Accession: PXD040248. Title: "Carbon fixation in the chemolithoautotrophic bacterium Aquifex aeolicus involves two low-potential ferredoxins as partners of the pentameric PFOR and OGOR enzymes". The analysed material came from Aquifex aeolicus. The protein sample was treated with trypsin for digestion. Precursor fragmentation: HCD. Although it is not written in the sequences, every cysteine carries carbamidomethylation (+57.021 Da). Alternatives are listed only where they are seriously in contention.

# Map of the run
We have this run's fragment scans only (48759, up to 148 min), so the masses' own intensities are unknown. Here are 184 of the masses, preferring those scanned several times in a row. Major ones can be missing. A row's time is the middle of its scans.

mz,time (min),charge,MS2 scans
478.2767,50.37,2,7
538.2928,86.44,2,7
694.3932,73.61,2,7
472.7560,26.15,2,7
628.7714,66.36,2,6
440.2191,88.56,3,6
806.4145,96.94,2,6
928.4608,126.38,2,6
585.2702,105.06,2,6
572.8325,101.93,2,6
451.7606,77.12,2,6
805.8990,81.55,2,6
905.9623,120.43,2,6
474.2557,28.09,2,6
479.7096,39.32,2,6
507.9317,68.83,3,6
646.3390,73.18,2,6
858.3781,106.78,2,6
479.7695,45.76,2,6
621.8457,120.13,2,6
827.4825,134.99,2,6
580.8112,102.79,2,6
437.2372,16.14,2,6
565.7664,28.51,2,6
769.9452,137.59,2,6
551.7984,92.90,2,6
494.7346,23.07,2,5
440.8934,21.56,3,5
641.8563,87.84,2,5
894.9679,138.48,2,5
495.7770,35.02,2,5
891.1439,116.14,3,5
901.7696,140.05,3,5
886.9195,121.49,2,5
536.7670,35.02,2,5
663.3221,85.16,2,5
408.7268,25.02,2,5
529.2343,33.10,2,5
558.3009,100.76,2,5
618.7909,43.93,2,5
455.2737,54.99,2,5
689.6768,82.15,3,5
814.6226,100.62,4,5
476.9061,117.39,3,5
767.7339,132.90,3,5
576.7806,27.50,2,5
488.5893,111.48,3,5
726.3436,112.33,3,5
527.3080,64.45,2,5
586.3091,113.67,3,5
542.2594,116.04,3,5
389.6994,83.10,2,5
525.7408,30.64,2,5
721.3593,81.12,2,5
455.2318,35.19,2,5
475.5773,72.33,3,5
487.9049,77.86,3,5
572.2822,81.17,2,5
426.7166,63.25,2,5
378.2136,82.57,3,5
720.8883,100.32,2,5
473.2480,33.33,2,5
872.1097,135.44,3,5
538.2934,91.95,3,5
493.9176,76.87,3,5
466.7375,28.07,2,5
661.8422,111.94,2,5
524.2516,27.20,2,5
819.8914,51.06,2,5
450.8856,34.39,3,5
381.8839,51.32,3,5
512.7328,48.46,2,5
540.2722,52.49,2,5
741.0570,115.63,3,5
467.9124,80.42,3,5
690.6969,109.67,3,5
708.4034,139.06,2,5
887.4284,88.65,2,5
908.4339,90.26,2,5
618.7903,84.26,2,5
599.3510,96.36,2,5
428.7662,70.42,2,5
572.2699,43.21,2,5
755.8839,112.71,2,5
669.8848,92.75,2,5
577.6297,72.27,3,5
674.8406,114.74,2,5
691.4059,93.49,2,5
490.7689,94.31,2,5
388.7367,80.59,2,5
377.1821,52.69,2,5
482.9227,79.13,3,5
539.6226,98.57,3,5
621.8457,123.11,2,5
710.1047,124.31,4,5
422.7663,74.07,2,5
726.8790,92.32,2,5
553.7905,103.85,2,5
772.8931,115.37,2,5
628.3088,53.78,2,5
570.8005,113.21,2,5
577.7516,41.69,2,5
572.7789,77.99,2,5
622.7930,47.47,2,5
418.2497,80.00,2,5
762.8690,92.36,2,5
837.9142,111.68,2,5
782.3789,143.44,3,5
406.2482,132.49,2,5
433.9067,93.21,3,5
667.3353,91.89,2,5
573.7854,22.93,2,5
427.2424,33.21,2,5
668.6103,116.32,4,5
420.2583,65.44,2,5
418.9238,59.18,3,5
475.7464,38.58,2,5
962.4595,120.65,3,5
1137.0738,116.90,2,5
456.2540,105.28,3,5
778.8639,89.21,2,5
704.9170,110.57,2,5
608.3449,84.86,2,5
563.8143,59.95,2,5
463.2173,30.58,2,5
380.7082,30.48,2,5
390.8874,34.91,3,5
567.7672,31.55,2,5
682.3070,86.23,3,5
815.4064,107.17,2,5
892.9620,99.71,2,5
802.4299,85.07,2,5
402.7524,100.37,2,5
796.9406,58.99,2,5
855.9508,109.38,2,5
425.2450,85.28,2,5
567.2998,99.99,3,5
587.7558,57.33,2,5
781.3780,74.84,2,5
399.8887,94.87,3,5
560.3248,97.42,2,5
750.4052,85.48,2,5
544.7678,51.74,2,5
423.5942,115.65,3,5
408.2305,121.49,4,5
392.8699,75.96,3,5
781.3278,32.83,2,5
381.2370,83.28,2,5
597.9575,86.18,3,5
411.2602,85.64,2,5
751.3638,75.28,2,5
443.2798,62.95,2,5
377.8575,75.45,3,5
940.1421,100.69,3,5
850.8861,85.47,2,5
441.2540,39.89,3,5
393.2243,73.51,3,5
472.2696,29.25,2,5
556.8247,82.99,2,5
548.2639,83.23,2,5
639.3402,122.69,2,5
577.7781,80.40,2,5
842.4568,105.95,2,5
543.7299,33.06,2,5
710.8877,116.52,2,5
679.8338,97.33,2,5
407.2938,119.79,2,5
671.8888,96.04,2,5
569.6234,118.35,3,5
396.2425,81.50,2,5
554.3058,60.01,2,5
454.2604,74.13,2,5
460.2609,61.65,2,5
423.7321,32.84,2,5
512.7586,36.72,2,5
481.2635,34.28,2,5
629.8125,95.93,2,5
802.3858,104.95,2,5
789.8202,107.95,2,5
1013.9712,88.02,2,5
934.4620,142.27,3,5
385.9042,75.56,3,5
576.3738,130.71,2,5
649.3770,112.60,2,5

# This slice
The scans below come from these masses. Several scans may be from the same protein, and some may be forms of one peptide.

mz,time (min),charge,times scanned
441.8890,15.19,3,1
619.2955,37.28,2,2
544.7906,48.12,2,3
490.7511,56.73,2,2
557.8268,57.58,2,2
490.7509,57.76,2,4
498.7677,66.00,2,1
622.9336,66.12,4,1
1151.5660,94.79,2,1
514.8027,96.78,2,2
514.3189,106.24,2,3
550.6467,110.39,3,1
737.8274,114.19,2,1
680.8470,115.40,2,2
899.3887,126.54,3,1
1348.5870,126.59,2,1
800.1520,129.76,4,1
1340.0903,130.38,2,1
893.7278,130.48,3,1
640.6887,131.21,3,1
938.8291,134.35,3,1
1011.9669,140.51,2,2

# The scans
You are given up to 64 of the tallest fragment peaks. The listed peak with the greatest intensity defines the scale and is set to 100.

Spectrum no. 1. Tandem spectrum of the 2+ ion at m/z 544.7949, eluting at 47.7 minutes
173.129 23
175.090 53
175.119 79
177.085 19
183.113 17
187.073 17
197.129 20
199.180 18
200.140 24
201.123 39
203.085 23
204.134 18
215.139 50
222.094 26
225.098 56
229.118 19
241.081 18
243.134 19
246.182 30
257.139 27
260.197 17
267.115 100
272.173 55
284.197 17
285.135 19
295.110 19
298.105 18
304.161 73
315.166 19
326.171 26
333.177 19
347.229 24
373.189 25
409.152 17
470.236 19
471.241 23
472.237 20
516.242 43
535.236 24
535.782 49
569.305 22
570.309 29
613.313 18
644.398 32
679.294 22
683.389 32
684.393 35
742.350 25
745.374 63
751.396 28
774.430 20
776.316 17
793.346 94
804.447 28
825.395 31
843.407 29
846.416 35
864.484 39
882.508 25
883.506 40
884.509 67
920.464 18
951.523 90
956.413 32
Annotated peaks: no assignments
Best hit: unidentified
Some peaks fit a peptide that may have been co-isolated: HSLFQETVK (2+, m/z 544.79): b2 225.098, y2 246.182, y3 347.229, b5 613.313, b6 742.350, y6 751.396, y7 864.484

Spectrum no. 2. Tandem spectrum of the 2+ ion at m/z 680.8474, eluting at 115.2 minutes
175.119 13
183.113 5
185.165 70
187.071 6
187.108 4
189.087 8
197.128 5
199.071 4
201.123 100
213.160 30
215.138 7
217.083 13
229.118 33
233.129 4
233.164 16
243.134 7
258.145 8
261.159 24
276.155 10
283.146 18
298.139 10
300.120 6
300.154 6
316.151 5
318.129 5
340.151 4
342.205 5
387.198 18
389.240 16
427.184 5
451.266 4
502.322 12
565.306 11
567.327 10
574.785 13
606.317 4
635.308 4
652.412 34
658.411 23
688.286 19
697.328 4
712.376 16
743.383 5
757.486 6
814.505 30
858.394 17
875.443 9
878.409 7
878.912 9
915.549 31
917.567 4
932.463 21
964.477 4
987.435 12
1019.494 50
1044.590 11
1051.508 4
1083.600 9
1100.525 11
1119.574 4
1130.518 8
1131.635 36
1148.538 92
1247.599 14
Annotated peaks:
175.119  y1 +R
451.266  y3 +YL
565.306  y4 +N
712.376  y5 +F
875.443  y6 +Y
932.463  y7 +G
1019.494  y8 +S
1148.538  y9 +E
1247.599  y10 +V
213.160  b2 +IV
342.205  b3 +E
1130.518  y9-H2O
185.165  a2
Best hit: IVESGYFNYLR
Probability correct: 99%
Another precursor seems to contribute: DISETGVGVILEK (2+, m/z 680.37): b2 229.118, y2 276.155, b3 316.151, y3 389.240, y4 502.322, y6 658.411, y7 757.486, y8 814.505, y9 915.549, y10 1044.590

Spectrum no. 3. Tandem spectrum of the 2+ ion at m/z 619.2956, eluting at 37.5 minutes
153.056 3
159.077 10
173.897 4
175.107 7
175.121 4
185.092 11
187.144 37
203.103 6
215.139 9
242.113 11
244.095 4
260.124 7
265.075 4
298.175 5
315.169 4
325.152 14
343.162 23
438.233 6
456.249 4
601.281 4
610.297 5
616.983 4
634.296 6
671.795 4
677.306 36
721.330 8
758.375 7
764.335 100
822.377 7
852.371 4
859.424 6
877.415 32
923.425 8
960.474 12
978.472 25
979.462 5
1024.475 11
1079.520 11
Annotated peaks:
175.121  y1 +R
677.306  y6
764.335  y7 +S
877.415  y8 +L
978.472  y9 +T
1079.520  y10 +T
159.077  b2 +SA
260.124  b3 +T
859.424  y8-H2O
960.474  y9-H2O
242.113  b3-H2O
343.162  b4-H2O
456.249  b5-H2O
610.297  p-H2O++
175.107  internal TT-CO
185.092  internal TT-H2O
203.103  internal TT
244.095  internal GGE
315.169  internal LSGG
Best hit: SATTLSGGEMQR
Probability correct: 99%
Another precursor seems to contribute: TITTTSGPGTM[+15.9949]R (2+, m/z 619.80): b2 215.139, y6 634.296, y7 721.330, y8 822.377, y9 923.425, y10 1024.475

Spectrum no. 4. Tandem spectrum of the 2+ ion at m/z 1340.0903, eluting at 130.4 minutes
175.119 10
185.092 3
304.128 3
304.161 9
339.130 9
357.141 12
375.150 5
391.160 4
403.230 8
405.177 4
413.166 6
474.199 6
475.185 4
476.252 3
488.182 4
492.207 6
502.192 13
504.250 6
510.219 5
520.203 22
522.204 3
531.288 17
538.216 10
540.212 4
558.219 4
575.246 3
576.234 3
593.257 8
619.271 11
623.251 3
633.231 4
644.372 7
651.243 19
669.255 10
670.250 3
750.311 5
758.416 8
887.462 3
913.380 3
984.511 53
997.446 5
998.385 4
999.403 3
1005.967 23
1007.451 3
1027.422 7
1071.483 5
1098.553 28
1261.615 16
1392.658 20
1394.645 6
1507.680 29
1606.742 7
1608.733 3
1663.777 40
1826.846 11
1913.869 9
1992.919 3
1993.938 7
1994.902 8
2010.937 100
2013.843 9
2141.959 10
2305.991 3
Annotated peaks:
175.119  y1 +R
304.161  y2 +E
403.230  y3 +V
531.288  y4 +Q
644.372  y5 +I
758.416  y6 +N
887.462  y7 +E
984.511  y8 +P
1098.553  y9 +N
1261.615  y10 +Y
1392.658  y11 +M
1507.680  y12 +D
1606.742  y13 +V
1663.777  y14 +G
1826.846  y15 +Y
1913.869  y16 +S
2010.937  y17 +P
1005.967  y17++
2141.959  y18 +M
1071.483  y18++
375.150  b4
538.216  b5 +Y
669.255  b6 +M
1992.919  y17-H2O
997.446  y17-NH3++
357.141  b4-H2O
520.203  b5-H2O
651.243  b6-H2O
998.385  b9-H2O
510.219  a5
185.092  internal PS
405.177  internal PSYG
619.271  internal PSYGVD
Best hit: ESGTYMPSYGVDMYNPENIQVER
Probability correct: 99%

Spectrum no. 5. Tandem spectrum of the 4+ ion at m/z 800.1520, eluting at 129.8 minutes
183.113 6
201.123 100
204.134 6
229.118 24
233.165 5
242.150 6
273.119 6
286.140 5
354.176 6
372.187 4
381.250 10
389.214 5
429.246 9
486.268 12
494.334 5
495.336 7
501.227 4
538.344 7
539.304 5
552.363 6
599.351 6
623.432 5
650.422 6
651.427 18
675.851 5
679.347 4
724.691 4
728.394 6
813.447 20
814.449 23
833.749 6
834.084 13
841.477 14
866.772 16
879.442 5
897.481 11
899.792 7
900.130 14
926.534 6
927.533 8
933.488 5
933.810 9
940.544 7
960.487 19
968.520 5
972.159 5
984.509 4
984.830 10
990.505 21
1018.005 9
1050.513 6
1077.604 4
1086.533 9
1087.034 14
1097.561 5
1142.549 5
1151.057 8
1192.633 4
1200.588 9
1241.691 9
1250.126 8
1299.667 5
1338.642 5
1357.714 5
Annotated peaks:
204.134  y2 +GK
429.246  y5 +PGA
486.268  y6 +G
599.351  y7 +L
728.394  y8 +E
841.477  y9 +I
940.544  y10 +V
1077.604  y11 +H
539.304  y11++
1192.633  y12 +D
675.851  y14++ +SA
960.487  y19++
1018.005  y20++ +D
1086.533  y21++ +H
724.691  y21+++
1151.057  y22++ +E
1200.588  y23++ +V
1250.126  y24++ +V
833.749  y24+++
1299.667  y25++ +V
866.772  y25+++
899.792  y26+++ +V
990.505  y29+++ +GNT
229.118  b2 +DL
286.140  b3 +G
501.227  b5 +NT
1142.549  y22-NH3++
679.347  b13-H2O++
201.123  a2
273.119  internal GNT
372.187  internal GNTV
834.084  y24+++ 13C
900.130  y26+++ 13C
1087.034  y21++ 13C
Best hit: DLGNTVVVVEHDPETIESADHVIELGPGAGK
Probability correct: 99%

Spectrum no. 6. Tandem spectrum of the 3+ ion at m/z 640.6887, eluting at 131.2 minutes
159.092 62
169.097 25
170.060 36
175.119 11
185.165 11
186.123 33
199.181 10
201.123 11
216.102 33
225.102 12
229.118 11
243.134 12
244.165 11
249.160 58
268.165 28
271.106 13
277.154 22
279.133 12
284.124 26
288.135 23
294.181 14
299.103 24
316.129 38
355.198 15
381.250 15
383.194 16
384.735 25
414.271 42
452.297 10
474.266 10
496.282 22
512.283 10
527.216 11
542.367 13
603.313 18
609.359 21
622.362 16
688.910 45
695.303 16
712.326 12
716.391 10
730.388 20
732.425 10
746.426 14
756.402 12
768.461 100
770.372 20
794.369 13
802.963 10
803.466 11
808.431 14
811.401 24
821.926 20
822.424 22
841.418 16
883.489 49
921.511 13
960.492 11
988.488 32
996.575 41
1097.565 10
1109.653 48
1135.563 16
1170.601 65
Annotated peaks:
414.271  y4
542.367  y5 +K
768.461  y7 +PE
384.735  y7++
883.489  y8 +D
996.575  y9 +I
1109.653  y10 +L
688.910  y13++ +PAV
746.426  y14++ +D
802.963  y15++ +I
316.129  b2 +WE
712.326  b6
811.401  b7 +V
288.135  a2
268.165  internal PAV
284.124  internal DPA
355.198  internal PEK
381.250  internal PAVL
383.194  internal DPAV
609.359  internal PAVLID
159.092  imm W
803.466  y15++ 13C
Best hit: WEIDPAVLIDPEKPAVK
Probability correct: 99%

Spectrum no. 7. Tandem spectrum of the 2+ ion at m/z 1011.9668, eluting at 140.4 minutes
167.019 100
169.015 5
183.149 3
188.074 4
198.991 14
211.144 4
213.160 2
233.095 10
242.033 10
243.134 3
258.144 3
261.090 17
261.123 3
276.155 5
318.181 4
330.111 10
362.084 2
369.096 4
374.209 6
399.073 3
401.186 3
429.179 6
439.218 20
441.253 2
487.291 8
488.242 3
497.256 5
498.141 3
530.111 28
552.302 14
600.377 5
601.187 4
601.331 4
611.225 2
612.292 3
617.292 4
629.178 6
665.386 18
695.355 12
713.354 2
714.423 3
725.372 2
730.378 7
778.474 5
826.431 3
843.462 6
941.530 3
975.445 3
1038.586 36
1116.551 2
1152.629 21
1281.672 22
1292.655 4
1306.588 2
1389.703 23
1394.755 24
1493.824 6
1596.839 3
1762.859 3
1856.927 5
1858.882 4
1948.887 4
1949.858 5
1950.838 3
Annotated peaks: no assignments
Best hit: not identified

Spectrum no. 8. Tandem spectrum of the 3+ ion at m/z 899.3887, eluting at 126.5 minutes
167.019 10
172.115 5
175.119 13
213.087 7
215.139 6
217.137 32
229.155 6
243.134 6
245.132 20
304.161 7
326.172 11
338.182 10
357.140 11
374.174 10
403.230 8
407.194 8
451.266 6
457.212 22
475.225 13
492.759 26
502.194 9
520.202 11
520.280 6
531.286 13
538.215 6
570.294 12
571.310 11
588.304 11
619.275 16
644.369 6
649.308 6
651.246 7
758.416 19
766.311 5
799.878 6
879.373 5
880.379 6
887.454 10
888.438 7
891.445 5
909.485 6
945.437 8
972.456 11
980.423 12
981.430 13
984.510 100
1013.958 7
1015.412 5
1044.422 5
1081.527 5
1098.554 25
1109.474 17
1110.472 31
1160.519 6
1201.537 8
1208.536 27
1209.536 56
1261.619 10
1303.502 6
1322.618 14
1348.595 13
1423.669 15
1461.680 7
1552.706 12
Annotated peaks:
175.119  y1 +R
304.161  y2 +E
403.230  y3 +V
531.286  y4 +Q
644.369  y5 +I
758.416  y6 +N
887.454  y7 +E
984.510  y8 +P
492.759  y8++
1098.554  y9 +N
1261.619  y10 +Y
1013.958  y17++
538.215  b5
766.311  b7 +MP
1081.527  y9-NH3
357.140  b4-H2O
520.202  b5-H2O
651.246  b6-H2O
407.194  internal SYGV
619.275  internal PSYGVD
Best hit: ESGTYMPSYGVDM[+15.9949]YNPENIQVER selected as M+1
Probability correct: 90%

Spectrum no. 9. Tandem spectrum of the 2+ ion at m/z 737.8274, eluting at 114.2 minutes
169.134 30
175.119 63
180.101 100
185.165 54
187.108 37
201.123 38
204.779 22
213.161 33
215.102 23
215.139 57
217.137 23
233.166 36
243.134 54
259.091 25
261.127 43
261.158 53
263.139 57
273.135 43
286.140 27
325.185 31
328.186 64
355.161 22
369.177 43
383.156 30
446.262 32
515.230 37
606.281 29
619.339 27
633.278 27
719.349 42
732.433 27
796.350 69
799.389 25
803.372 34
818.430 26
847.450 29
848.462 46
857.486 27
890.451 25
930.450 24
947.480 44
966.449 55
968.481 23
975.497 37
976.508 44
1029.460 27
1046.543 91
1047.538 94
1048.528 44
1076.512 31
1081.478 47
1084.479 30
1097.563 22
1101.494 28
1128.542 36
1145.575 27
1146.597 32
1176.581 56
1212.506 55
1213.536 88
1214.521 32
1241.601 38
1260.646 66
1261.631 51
Annotated peaks: no assignments
Best hit: unassigned

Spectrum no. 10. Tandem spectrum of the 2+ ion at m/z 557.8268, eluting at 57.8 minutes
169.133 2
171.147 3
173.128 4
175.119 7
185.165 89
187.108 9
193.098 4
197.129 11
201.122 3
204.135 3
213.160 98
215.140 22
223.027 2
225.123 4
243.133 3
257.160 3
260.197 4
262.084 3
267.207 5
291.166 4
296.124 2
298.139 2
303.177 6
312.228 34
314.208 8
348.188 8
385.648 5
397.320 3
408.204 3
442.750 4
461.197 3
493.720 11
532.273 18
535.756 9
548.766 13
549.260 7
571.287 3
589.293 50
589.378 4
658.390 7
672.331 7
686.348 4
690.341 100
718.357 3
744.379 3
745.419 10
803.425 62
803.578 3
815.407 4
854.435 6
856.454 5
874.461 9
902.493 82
Annotated peaks:
204.135  y2 +GK
291.166  y3 +S
348.188  y4 +G
532.273  y6 +PS
589.293  y7 +G
690.341  y8 +T
803.425  y9 +I
902.493  y10 +V
213.160  b2 +LV
312.228  b3 +V
187.108  y2-NH3
571.287  y7-H2O
672.331  y8-H2O
442.750  y10-H2O++
185.165  a2
197.129  internal IT-H2O
215.140  internal IT
314.208  internal VIT
Best hit: LVVITGPSGSGK
Probability correct: 99%

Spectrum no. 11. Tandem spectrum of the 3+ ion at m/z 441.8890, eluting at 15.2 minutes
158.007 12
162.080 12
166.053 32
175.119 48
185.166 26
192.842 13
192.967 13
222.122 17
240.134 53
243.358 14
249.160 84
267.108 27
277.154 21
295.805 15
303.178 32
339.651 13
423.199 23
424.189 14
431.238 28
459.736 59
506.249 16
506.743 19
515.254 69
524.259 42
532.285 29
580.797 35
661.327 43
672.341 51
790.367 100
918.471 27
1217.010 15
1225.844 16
Annotated peaks:
175.119  y1 +R
303.178  y2 +Q
431.238  y3 +Q
532.285  y4 +T
661.327  y5 +E
790.367  y6 +E
918.471  y7 +K
459.736  y7++
524.259  y8++ +E
580.797  y9++ +L
277.154  b2 +YL
515.254  y4-NH3
249.160  a2
Best hit: YLEKEETQQR
Probability correct: 99%

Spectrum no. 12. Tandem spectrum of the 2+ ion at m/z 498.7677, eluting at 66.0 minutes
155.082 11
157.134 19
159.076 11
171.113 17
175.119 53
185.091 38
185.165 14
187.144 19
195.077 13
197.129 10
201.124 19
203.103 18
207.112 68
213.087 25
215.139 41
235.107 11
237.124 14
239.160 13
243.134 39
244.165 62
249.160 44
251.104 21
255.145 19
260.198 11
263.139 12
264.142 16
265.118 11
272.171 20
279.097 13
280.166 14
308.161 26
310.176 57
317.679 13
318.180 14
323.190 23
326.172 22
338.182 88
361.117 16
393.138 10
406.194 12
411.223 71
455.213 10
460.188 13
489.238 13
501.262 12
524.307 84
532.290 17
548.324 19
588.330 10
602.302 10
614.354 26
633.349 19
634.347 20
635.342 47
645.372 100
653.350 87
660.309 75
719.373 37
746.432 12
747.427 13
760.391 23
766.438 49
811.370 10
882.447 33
Annotated peaks:
310.176  y2 +YK
411.223  y3 +T
524.307  y4 +I
653.350  y5 +E
766.438  y6 +L
635.342  y5-H2O
213.087  b2-H2O
326.172  b3-H2O
455.213  b4-H2O
203.103  a2
Best hit: ETLEITYK
Probability correct: 99%

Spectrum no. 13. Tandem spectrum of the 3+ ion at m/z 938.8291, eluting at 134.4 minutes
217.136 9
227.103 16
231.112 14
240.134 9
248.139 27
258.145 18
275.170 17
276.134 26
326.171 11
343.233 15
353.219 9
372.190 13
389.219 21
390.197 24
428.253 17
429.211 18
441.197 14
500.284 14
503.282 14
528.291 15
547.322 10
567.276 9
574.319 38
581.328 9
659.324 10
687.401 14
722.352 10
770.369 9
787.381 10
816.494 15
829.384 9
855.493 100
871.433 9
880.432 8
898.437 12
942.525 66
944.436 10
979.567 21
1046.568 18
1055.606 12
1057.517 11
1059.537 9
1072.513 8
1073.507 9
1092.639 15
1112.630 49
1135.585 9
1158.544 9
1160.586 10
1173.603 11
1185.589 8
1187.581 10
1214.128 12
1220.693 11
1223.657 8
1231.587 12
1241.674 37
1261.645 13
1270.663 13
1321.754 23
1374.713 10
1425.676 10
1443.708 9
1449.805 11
Annotated peaks:
275.170  y2 +QK
390.197  y3 +D
503.282  y4 +I
574.319  y5 +A
687.401  y6 +I
855.493  y8 +PA
428.253  y8++
942.525  y9 +S
1055.606  y10 +L
1112.630  y11 +G
1241.674  y12 +E
1135.585  y21++
276.134  b2 +QF
389.219  b3 +L
880.432  b16++
1270.663  b24++
258.145  y2-NH3
1223.657  y12-H2O
372.190  b3-NH3
429.211  b4-NH3
659.324  b6-NH3
787.381  b7-H2O
722.352  b13-NH3++
871.433  b16-H2O++
1261.645  b24-H2O++
248.139  a2
227.103  internal PE
326.171  internal PEV
353.219  internal PAIA
441.197  internal PEVD
581.328  internal PAIAID
Best hit: QFLGVMEKPEVDSIEGLSPAIAIDQK
Probability correct: 99%

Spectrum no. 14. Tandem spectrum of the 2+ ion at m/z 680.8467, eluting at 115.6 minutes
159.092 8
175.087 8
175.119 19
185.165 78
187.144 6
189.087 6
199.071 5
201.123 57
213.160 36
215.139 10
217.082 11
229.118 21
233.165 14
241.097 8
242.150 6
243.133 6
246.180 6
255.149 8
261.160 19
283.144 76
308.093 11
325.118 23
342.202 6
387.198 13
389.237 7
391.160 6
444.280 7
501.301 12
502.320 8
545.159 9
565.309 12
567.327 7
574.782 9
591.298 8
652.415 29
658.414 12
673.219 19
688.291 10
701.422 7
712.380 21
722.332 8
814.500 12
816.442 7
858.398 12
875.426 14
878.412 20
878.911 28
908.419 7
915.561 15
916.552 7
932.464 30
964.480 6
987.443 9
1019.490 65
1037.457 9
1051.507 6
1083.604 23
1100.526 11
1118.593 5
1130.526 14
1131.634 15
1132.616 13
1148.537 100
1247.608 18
The same precursor as scan 2 and at about the same time. The peaks in common include scan 2's b3, y1, y4, y5, y7, y8, y9 and y10.
Annotated peaks:
175.119  y1 +R
565.309  y4 +NYL
712.380  y5 +F
932.464  y7 +GY
1019.490  y8 +S
1148.537  y9 +E
1247.608  y10 +V
213.160  b2 +IV
342.202  b3 +E
1130.526  y9-H2O
185.165  a2
Best hit: IVESGYFNYLR
Probability correct: 99%
Another precursor seems to contribute: DISETGVGVILEK (2+, m/z 680.37): b2 229.118, y3 389.237, y4 502.320, y6 658.414, y8 814.500

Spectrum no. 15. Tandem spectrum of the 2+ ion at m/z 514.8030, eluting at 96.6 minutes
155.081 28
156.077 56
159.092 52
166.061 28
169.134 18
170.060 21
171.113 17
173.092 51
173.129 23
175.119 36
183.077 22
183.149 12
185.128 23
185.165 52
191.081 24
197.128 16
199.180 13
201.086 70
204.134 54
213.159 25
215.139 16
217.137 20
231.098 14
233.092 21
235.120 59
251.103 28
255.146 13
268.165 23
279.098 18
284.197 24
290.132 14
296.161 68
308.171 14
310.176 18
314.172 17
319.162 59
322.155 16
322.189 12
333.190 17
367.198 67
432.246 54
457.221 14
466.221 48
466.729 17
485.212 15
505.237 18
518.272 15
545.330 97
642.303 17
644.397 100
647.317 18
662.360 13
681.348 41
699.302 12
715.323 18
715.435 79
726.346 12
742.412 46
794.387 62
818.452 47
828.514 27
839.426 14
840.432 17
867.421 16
Annotated peaks:
204.134  y2 +GK
319.162  y3 +D
432.246  y4 +I
545.330  y5 +L
644.397  y6 +V
715.435  y7 +A
828.514  y8 +L
201.086  b2 +EA
314.172  b3 +L
183.077  b2-H2O
296.161  b3-H2O
367.198  b4-H2O
173.092  a2
284.197  internal LAV
Best hit: EALAVLIDGK
Probability correct: 99%

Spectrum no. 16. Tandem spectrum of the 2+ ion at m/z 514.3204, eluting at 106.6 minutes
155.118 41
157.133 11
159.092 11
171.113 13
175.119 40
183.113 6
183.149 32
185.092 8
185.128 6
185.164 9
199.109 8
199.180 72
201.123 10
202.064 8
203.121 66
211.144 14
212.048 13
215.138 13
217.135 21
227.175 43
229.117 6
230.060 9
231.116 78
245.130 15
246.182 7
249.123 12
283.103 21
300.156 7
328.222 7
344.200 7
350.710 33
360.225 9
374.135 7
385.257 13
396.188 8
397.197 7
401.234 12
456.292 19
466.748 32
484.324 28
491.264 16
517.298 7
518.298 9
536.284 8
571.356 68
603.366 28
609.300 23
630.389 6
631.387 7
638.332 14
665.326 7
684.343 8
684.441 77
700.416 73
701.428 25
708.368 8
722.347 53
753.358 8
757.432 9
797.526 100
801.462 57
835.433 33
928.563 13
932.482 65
Annotated peaks:
175.119  y1 +R
484.324  y4 +PIV
571.356  y5 +S
684.441  y6 +L
797.526  y7 +I
928.563  y8 +M
231.116  b2 +VM
344.200  b3 +I
203.121  a2
Best hit: VMILSPIVR
Probability correct: 95%
Another precursor seems to contribute: IITPFAPIR (2+, m/z 514.32): b2 227.175, b3 328.222, y3 385.257, y4 456.292, y5 603.366, y6 700.416, y7 801.462

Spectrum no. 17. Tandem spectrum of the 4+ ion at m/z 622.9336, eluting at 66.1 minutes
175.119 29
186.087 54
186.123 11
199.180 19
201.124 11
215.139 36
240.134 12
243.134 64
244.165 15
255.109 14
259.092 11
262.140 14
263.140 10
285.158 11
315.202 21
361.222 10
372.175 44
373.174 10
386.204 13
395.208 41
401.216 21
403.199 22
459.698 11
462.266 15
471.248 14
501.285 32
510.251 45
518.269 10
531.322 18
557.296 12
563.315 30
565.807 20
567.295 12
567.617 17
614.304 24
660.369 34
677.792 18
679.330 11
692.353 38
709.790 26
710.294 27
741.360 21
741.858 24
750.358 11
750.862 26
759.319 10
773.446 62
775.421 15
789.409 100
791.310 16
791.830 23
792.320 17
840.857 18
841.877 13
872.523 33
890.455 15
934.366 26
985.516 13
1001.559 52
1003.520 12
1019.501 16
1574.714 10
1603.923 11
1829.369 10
Annotated peaks: no assignments
Best hit: no peptide assigned
Some peaks fit a peptide that may have been co-isolated: DRPKPVQQYDQGSVTPETTVSR (4+, m/z 622.82): y1 175.119, y3 361.222, y4 462.266, y5 563.315, y6 692.353, y7 789.409, y8 890.455

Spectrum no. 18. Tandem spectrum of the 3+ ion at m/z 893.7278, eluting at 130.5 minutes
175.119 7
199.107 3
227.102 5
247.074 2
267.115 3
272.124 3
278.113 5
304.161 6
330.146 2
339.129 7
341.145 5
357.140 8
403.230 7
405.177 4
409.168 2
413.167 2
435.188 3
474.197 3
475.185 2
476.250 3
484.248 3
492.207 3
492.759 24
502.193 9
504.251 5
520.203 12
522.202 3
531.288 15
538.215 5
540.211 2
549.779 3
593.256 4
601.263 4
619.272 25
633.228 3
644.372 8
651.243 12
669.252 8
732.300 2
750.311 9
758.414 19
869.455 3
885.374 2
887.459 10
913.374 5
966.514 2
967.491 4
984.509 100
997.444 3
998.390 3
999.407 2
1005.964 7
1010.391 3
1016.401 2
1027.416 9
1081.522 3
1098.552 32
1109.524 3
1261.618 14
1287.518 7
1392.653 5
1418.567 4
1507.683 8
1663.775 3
Same neutral mass as scan 4, at another charge and at about the same time. Shared peaks include scan 4's y7, y8, y9, y10, y11, y12, y14 and y17++.
Annotated peaks:
175.119  y1 +R
304.161  y2 +E
403.230  y3 +V
531.288  y4 +Q
644.372  y5 +I
758.414  y6 +N
887.459  y7 +E
984.509  y8 +P
492.759  y8++
1098.552  y9 +N
549.779  y9++
1261.618  y10 +Y
1392.653  y11 +M
1507.683  y12 +D
1663.775  y14 +GV
1005.964  y17++ +PSY
538.215  b5
669.252  b6 +M
1016.401  b9 +PSY
1287.518  b12 +GVD
1418.567  b13 +M
967.491  y8-NH3
484.248  y8-NH3++
1081.522  y9-NH3
997.444  y17-NH3++
357.140  b4-H2O
520.203  b5-H2O
651.243  b6-H2O
998.390  b9-H2O
199.107  internal PE-CO
227.102  internal PE
247.074  internal DM
272.124  internal GVD
278.113  internal YN
341.145  internal NPE
405.177  internal PSYG
409.168  internal SGTY
435.188  internal YGVD
619.272  internal PSYGVD
Best hit: ESGTYMPSYGVDMYNPENIQVER
Probability correct: 99%

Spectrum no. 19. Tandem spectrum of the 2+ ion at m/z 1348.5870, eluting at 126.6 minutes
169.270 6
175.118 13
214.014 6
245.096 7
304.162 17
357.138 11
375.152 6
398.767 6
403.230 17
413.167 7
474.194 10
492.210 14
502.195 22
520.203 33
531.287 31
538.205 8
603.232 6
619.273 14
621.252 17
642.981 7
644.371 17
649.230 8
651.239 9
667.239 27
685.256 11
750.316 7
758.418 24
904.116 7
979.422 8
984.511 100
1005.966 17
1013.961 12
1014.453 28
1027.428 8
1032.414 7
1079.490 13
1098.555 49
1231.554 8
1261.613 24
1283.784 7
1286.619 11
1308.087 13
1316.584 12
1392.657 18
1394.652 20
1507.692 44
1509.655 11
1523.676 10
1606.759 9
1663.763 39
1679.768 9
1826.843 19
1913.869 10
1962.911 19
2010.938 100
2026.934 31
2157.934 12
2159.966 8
Annotated peaks:
175.118  y1 +R
304.162  y2 +E
403.230  y3 +V
531.287  y4 +Q
644.371  y5 +I
758.418  y6 +N
984.511  y8 +PE
1098.555  y9 +N
1261.613  y10 +Y
1392.657  y11 +M
1507.692  y12 +D
1606.759  y13 +V
1663.763  y14 +G
1826.843  y15 +Y
1913.869  y16 +S
2010.938  y17 +P
1005.966  y17++
2157.934  y18 +M[+15.9949]
1079.490  y18++
375.152  b4
538.205  b5 +Y
685.256  b6 +M[+15.9949]
1032.414  b9 +PSY
1231.554  y21-NH3++
357.138  b4-H2O
520.203  b5-H2O
621.252  b6-CH4SO
667.239  b6-H2O
245.096  internal M[+15.9949]P
619.273  internal PSYGVD
Best hit: ESGTYM[+15.9949]PSYGVDMYNPENIQVER selected as M+1
Probability correct: 99%

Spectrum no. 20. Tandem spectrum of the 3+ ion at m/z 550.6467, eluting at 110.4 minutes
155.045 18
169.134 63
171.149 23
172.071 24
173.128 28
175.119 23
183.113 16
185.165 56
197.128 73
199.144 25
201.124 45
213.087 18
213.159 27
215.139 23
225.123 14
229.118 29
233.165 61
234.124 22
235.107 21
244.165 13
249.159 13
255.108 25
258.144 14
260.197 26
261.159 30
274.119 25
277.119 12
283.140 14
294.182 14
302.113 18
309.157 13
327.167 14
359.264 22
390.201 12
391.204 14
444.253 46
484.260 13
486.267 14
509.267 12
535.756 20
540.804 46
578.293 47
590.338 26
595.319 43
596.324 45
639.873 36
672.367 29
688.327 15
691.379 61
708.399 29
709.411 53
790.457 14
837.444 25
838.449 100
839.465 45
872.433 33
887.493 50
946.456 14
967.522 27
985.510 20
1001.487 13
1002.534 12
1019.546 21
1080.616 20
Annotated peaks:
260.197  y2 +IK
359.264  y3 +V
967.522  y8
484.260  y8++
1080.616  y9 +I
540.804  y9++
590.338  y10++ +V
639.873  y11++ +V
172.071  b2 +GN
155.045  b2-NH3
255.108  b3-H2O
Best hit: GNTVVVIEHNLDVIK
Probability correct: 99%
Another precursor seems to contribute: LFELGTVYR (2+, m/z 549.30): y1 175.119, b2 261.159, b3 390.201, y5 595.319, y6 708.399, y7 837.444

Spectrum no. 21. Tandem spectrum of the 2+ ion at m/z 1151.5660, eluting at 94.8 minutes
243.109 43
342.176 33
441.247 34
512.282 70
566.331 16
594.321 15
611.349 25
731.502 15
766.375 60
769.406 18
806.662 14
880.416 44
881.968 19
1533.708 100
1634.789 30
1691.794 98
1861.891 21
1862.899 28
Annotated peaks:
766.375  y7
880.416  y8 +N
1533.708  y14
1634.789  y15 +T
1691.794  y16 +G
1861.891  y18 +AV
243.109  b3 +GGQ
342.176  b4 +V
441.247  b5 +V
512.282  b6 +A
611.349  b7 +V
769.406  b9 +GT
594.321  b7-NH3
1862.899  y18 13C
Best hit: GGQVVAVGTPEEVAQNPNSYTGK
Probability correct: 90%

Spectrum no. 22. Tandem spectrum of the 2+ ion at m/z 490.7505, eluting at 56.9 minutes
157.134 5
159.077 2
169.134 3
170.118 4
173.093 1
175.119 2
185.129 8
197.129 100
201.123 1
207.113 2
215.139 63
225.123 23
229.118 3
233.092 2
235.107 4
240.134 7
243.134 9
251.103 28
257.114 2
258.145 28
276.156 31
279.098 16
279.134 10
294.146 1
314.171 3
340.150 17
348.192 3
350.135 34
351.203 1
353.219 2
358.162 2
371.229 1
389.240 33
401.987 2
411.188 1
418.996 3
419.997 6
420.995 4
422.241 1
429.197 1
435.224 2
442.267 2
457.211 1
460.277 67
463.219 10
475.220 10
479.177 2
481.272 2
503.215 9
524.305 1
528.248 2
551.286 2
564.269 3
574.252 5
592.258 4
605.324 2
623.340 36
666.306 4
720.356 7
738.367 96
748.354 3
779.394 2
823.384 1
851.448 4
Annotated peaks:
276.156  y2 +EK
389.240  y3 +L
460.277  y4 +A
623.340  y5 +Y
738.367  y6 +D
851.448  y7 +I
243.134  b2 +EI
358.162  b3 +D
592.258  b5 +YA
258.145  y2-H2O
371.229  y3-H2O
442.267  y4-H2O
605.324  y5-H2O
720.356  y6-H2O
225.123  b2-H2O
340.150  b3-H2O
503.215  b4-H2O
574.252  b5-H2O
215.139  a2
564.269  a5
157.134  internal AL-CO
185.129  internal AL
201.123  internal ID-CO
207.113  internal YA-CO
229.118  internal ID
235.107  internal YA
251.103  internal DY-CO
279.098  internal DY
314.171  internal ALE
348.192  internal YAL
350.135  internal DYA
463.219  internal IDYA
Best hit: EIDYALEK
Probability correct: 99%

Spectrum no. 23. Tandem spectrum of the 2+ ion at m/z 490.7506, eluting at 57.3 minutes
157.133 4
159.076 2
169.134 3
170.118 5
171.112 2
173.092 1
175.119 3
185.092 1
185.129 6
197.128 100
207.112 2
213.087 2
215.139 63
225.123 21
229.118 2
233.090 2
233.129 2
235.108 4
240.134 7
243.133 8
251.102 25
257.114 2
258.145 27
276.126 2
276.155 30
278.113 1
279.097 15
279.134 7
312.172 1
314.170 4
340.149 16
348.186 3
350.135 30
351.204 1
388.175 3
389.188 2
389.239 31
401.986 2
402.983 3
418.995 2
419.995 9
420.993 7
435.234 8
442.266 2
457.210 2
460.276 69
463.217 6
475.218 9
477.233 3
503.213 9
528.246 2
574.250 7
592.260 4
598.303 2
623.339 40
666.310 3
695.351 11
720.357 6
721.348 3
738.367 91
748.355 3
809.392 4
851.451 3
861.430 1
The same precursor as scan 22 and at about the same time. Shared peaks include that scan's b2, b5, y2, y3, y4, y5, y6 and y7.
Annotated peaks:
276.155  y2 +EK
389.239  y3 +L
460.276  y4 +A
623.339  y5 +Y
312.172  y5++
738.367  y6 +D
851.451  y7 +I
243.133  b2 +EI
592.260  b5 +DYA
258.145  y2-H2O
442.266  y4-H2O
720.357  y6-H2O
225.123  b2-H2O
340.149  b3-H2O
503.213  b4-H2O
574.250  b5-H2O
215.139  a2
157.133  internal AL-CO
185.129  internal AL
207.112  internal YA-CO
229.118  internal ID
235.108  internal YA
251.102  internal DY-CO
279.097  internal DY
314.170  internal ALE
350.135  internal DYA
463.217  internal IDYA
477.233  internal YALE
Best hit: EIDYALEK
Probability correct: 99%

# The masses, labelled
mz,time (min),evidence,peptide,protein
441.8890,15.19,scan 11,YLEKEETQQR,aq_250
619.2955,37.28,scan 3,SATTLSGGEMQR,uvrA
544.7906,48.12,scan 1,unlabelled,-
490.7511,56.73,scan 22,EIDYALEK,aq_250
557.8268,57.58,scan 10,LVVITGPSGSGK,uvrA
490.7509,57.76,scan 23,EIDYALEK,aq_250
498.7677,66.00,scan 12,ETLEITYK,uvrA
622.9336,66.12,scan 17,unlabelled,-
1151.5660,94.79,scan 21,GGQVVAVGTPEEVAQNPNSYTGK,uvrA
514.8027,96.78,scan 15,EALAVLIDGK,uvrA
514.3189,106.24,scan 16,VMILSPIVR,uvrA
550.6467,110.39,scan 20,GNTVVVIEHNLDVIK,uvrA
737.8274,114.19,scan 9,unlabelled,-
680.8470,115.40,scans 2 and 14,IVESGYFNYLR,uvrA
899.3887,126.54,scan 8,ESGTYMPSYGVDM[+15.9949]YNPENIQVER selected as M+1,aq_250
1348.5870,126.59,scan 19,ESGTYM[+15.9949]PSYGVDMYNPENIQVER selected as M+1,aq_250
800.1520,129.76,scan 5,DLGNTVVVVEHDPETIESADHVIELGPGAGK,uvrA
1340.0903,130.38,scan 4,ESGTYMPSYGVDMYNPENIQVER,aq_250
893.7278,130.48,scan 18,ESGTYMPSYGVDMYNPENIQVER,aq_250
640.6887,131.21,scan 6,WEIDPAVLIDPEKPAVK,uvrA
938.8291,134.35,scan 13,QFLGVMEKPEVDSIEGLSPAIAIDQK,uvrA
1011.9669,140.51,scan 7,unlabelled,-

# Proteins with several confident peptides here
- Scans 2, 3, 5, 6, 10, 12, 13, 14, 15, 16, 20 and 21: 11 peptides of UvrABC system protein A (uvrA, O66911). These scans cover residues 26-37, 63-88, 148-156, 285-301, 305-315, 396-405, 464-475, 517-547, 753-760, 861-875 and 891-913 of its 926 residues.
- Scans 4, 8, 11, 18, 19, 22 and 23: 3 peptides of Uncharacterized protein aq_250 (aq_250, O66611). These scans cover residues 24-33, 70-77 and 117-139 of its 145 residues.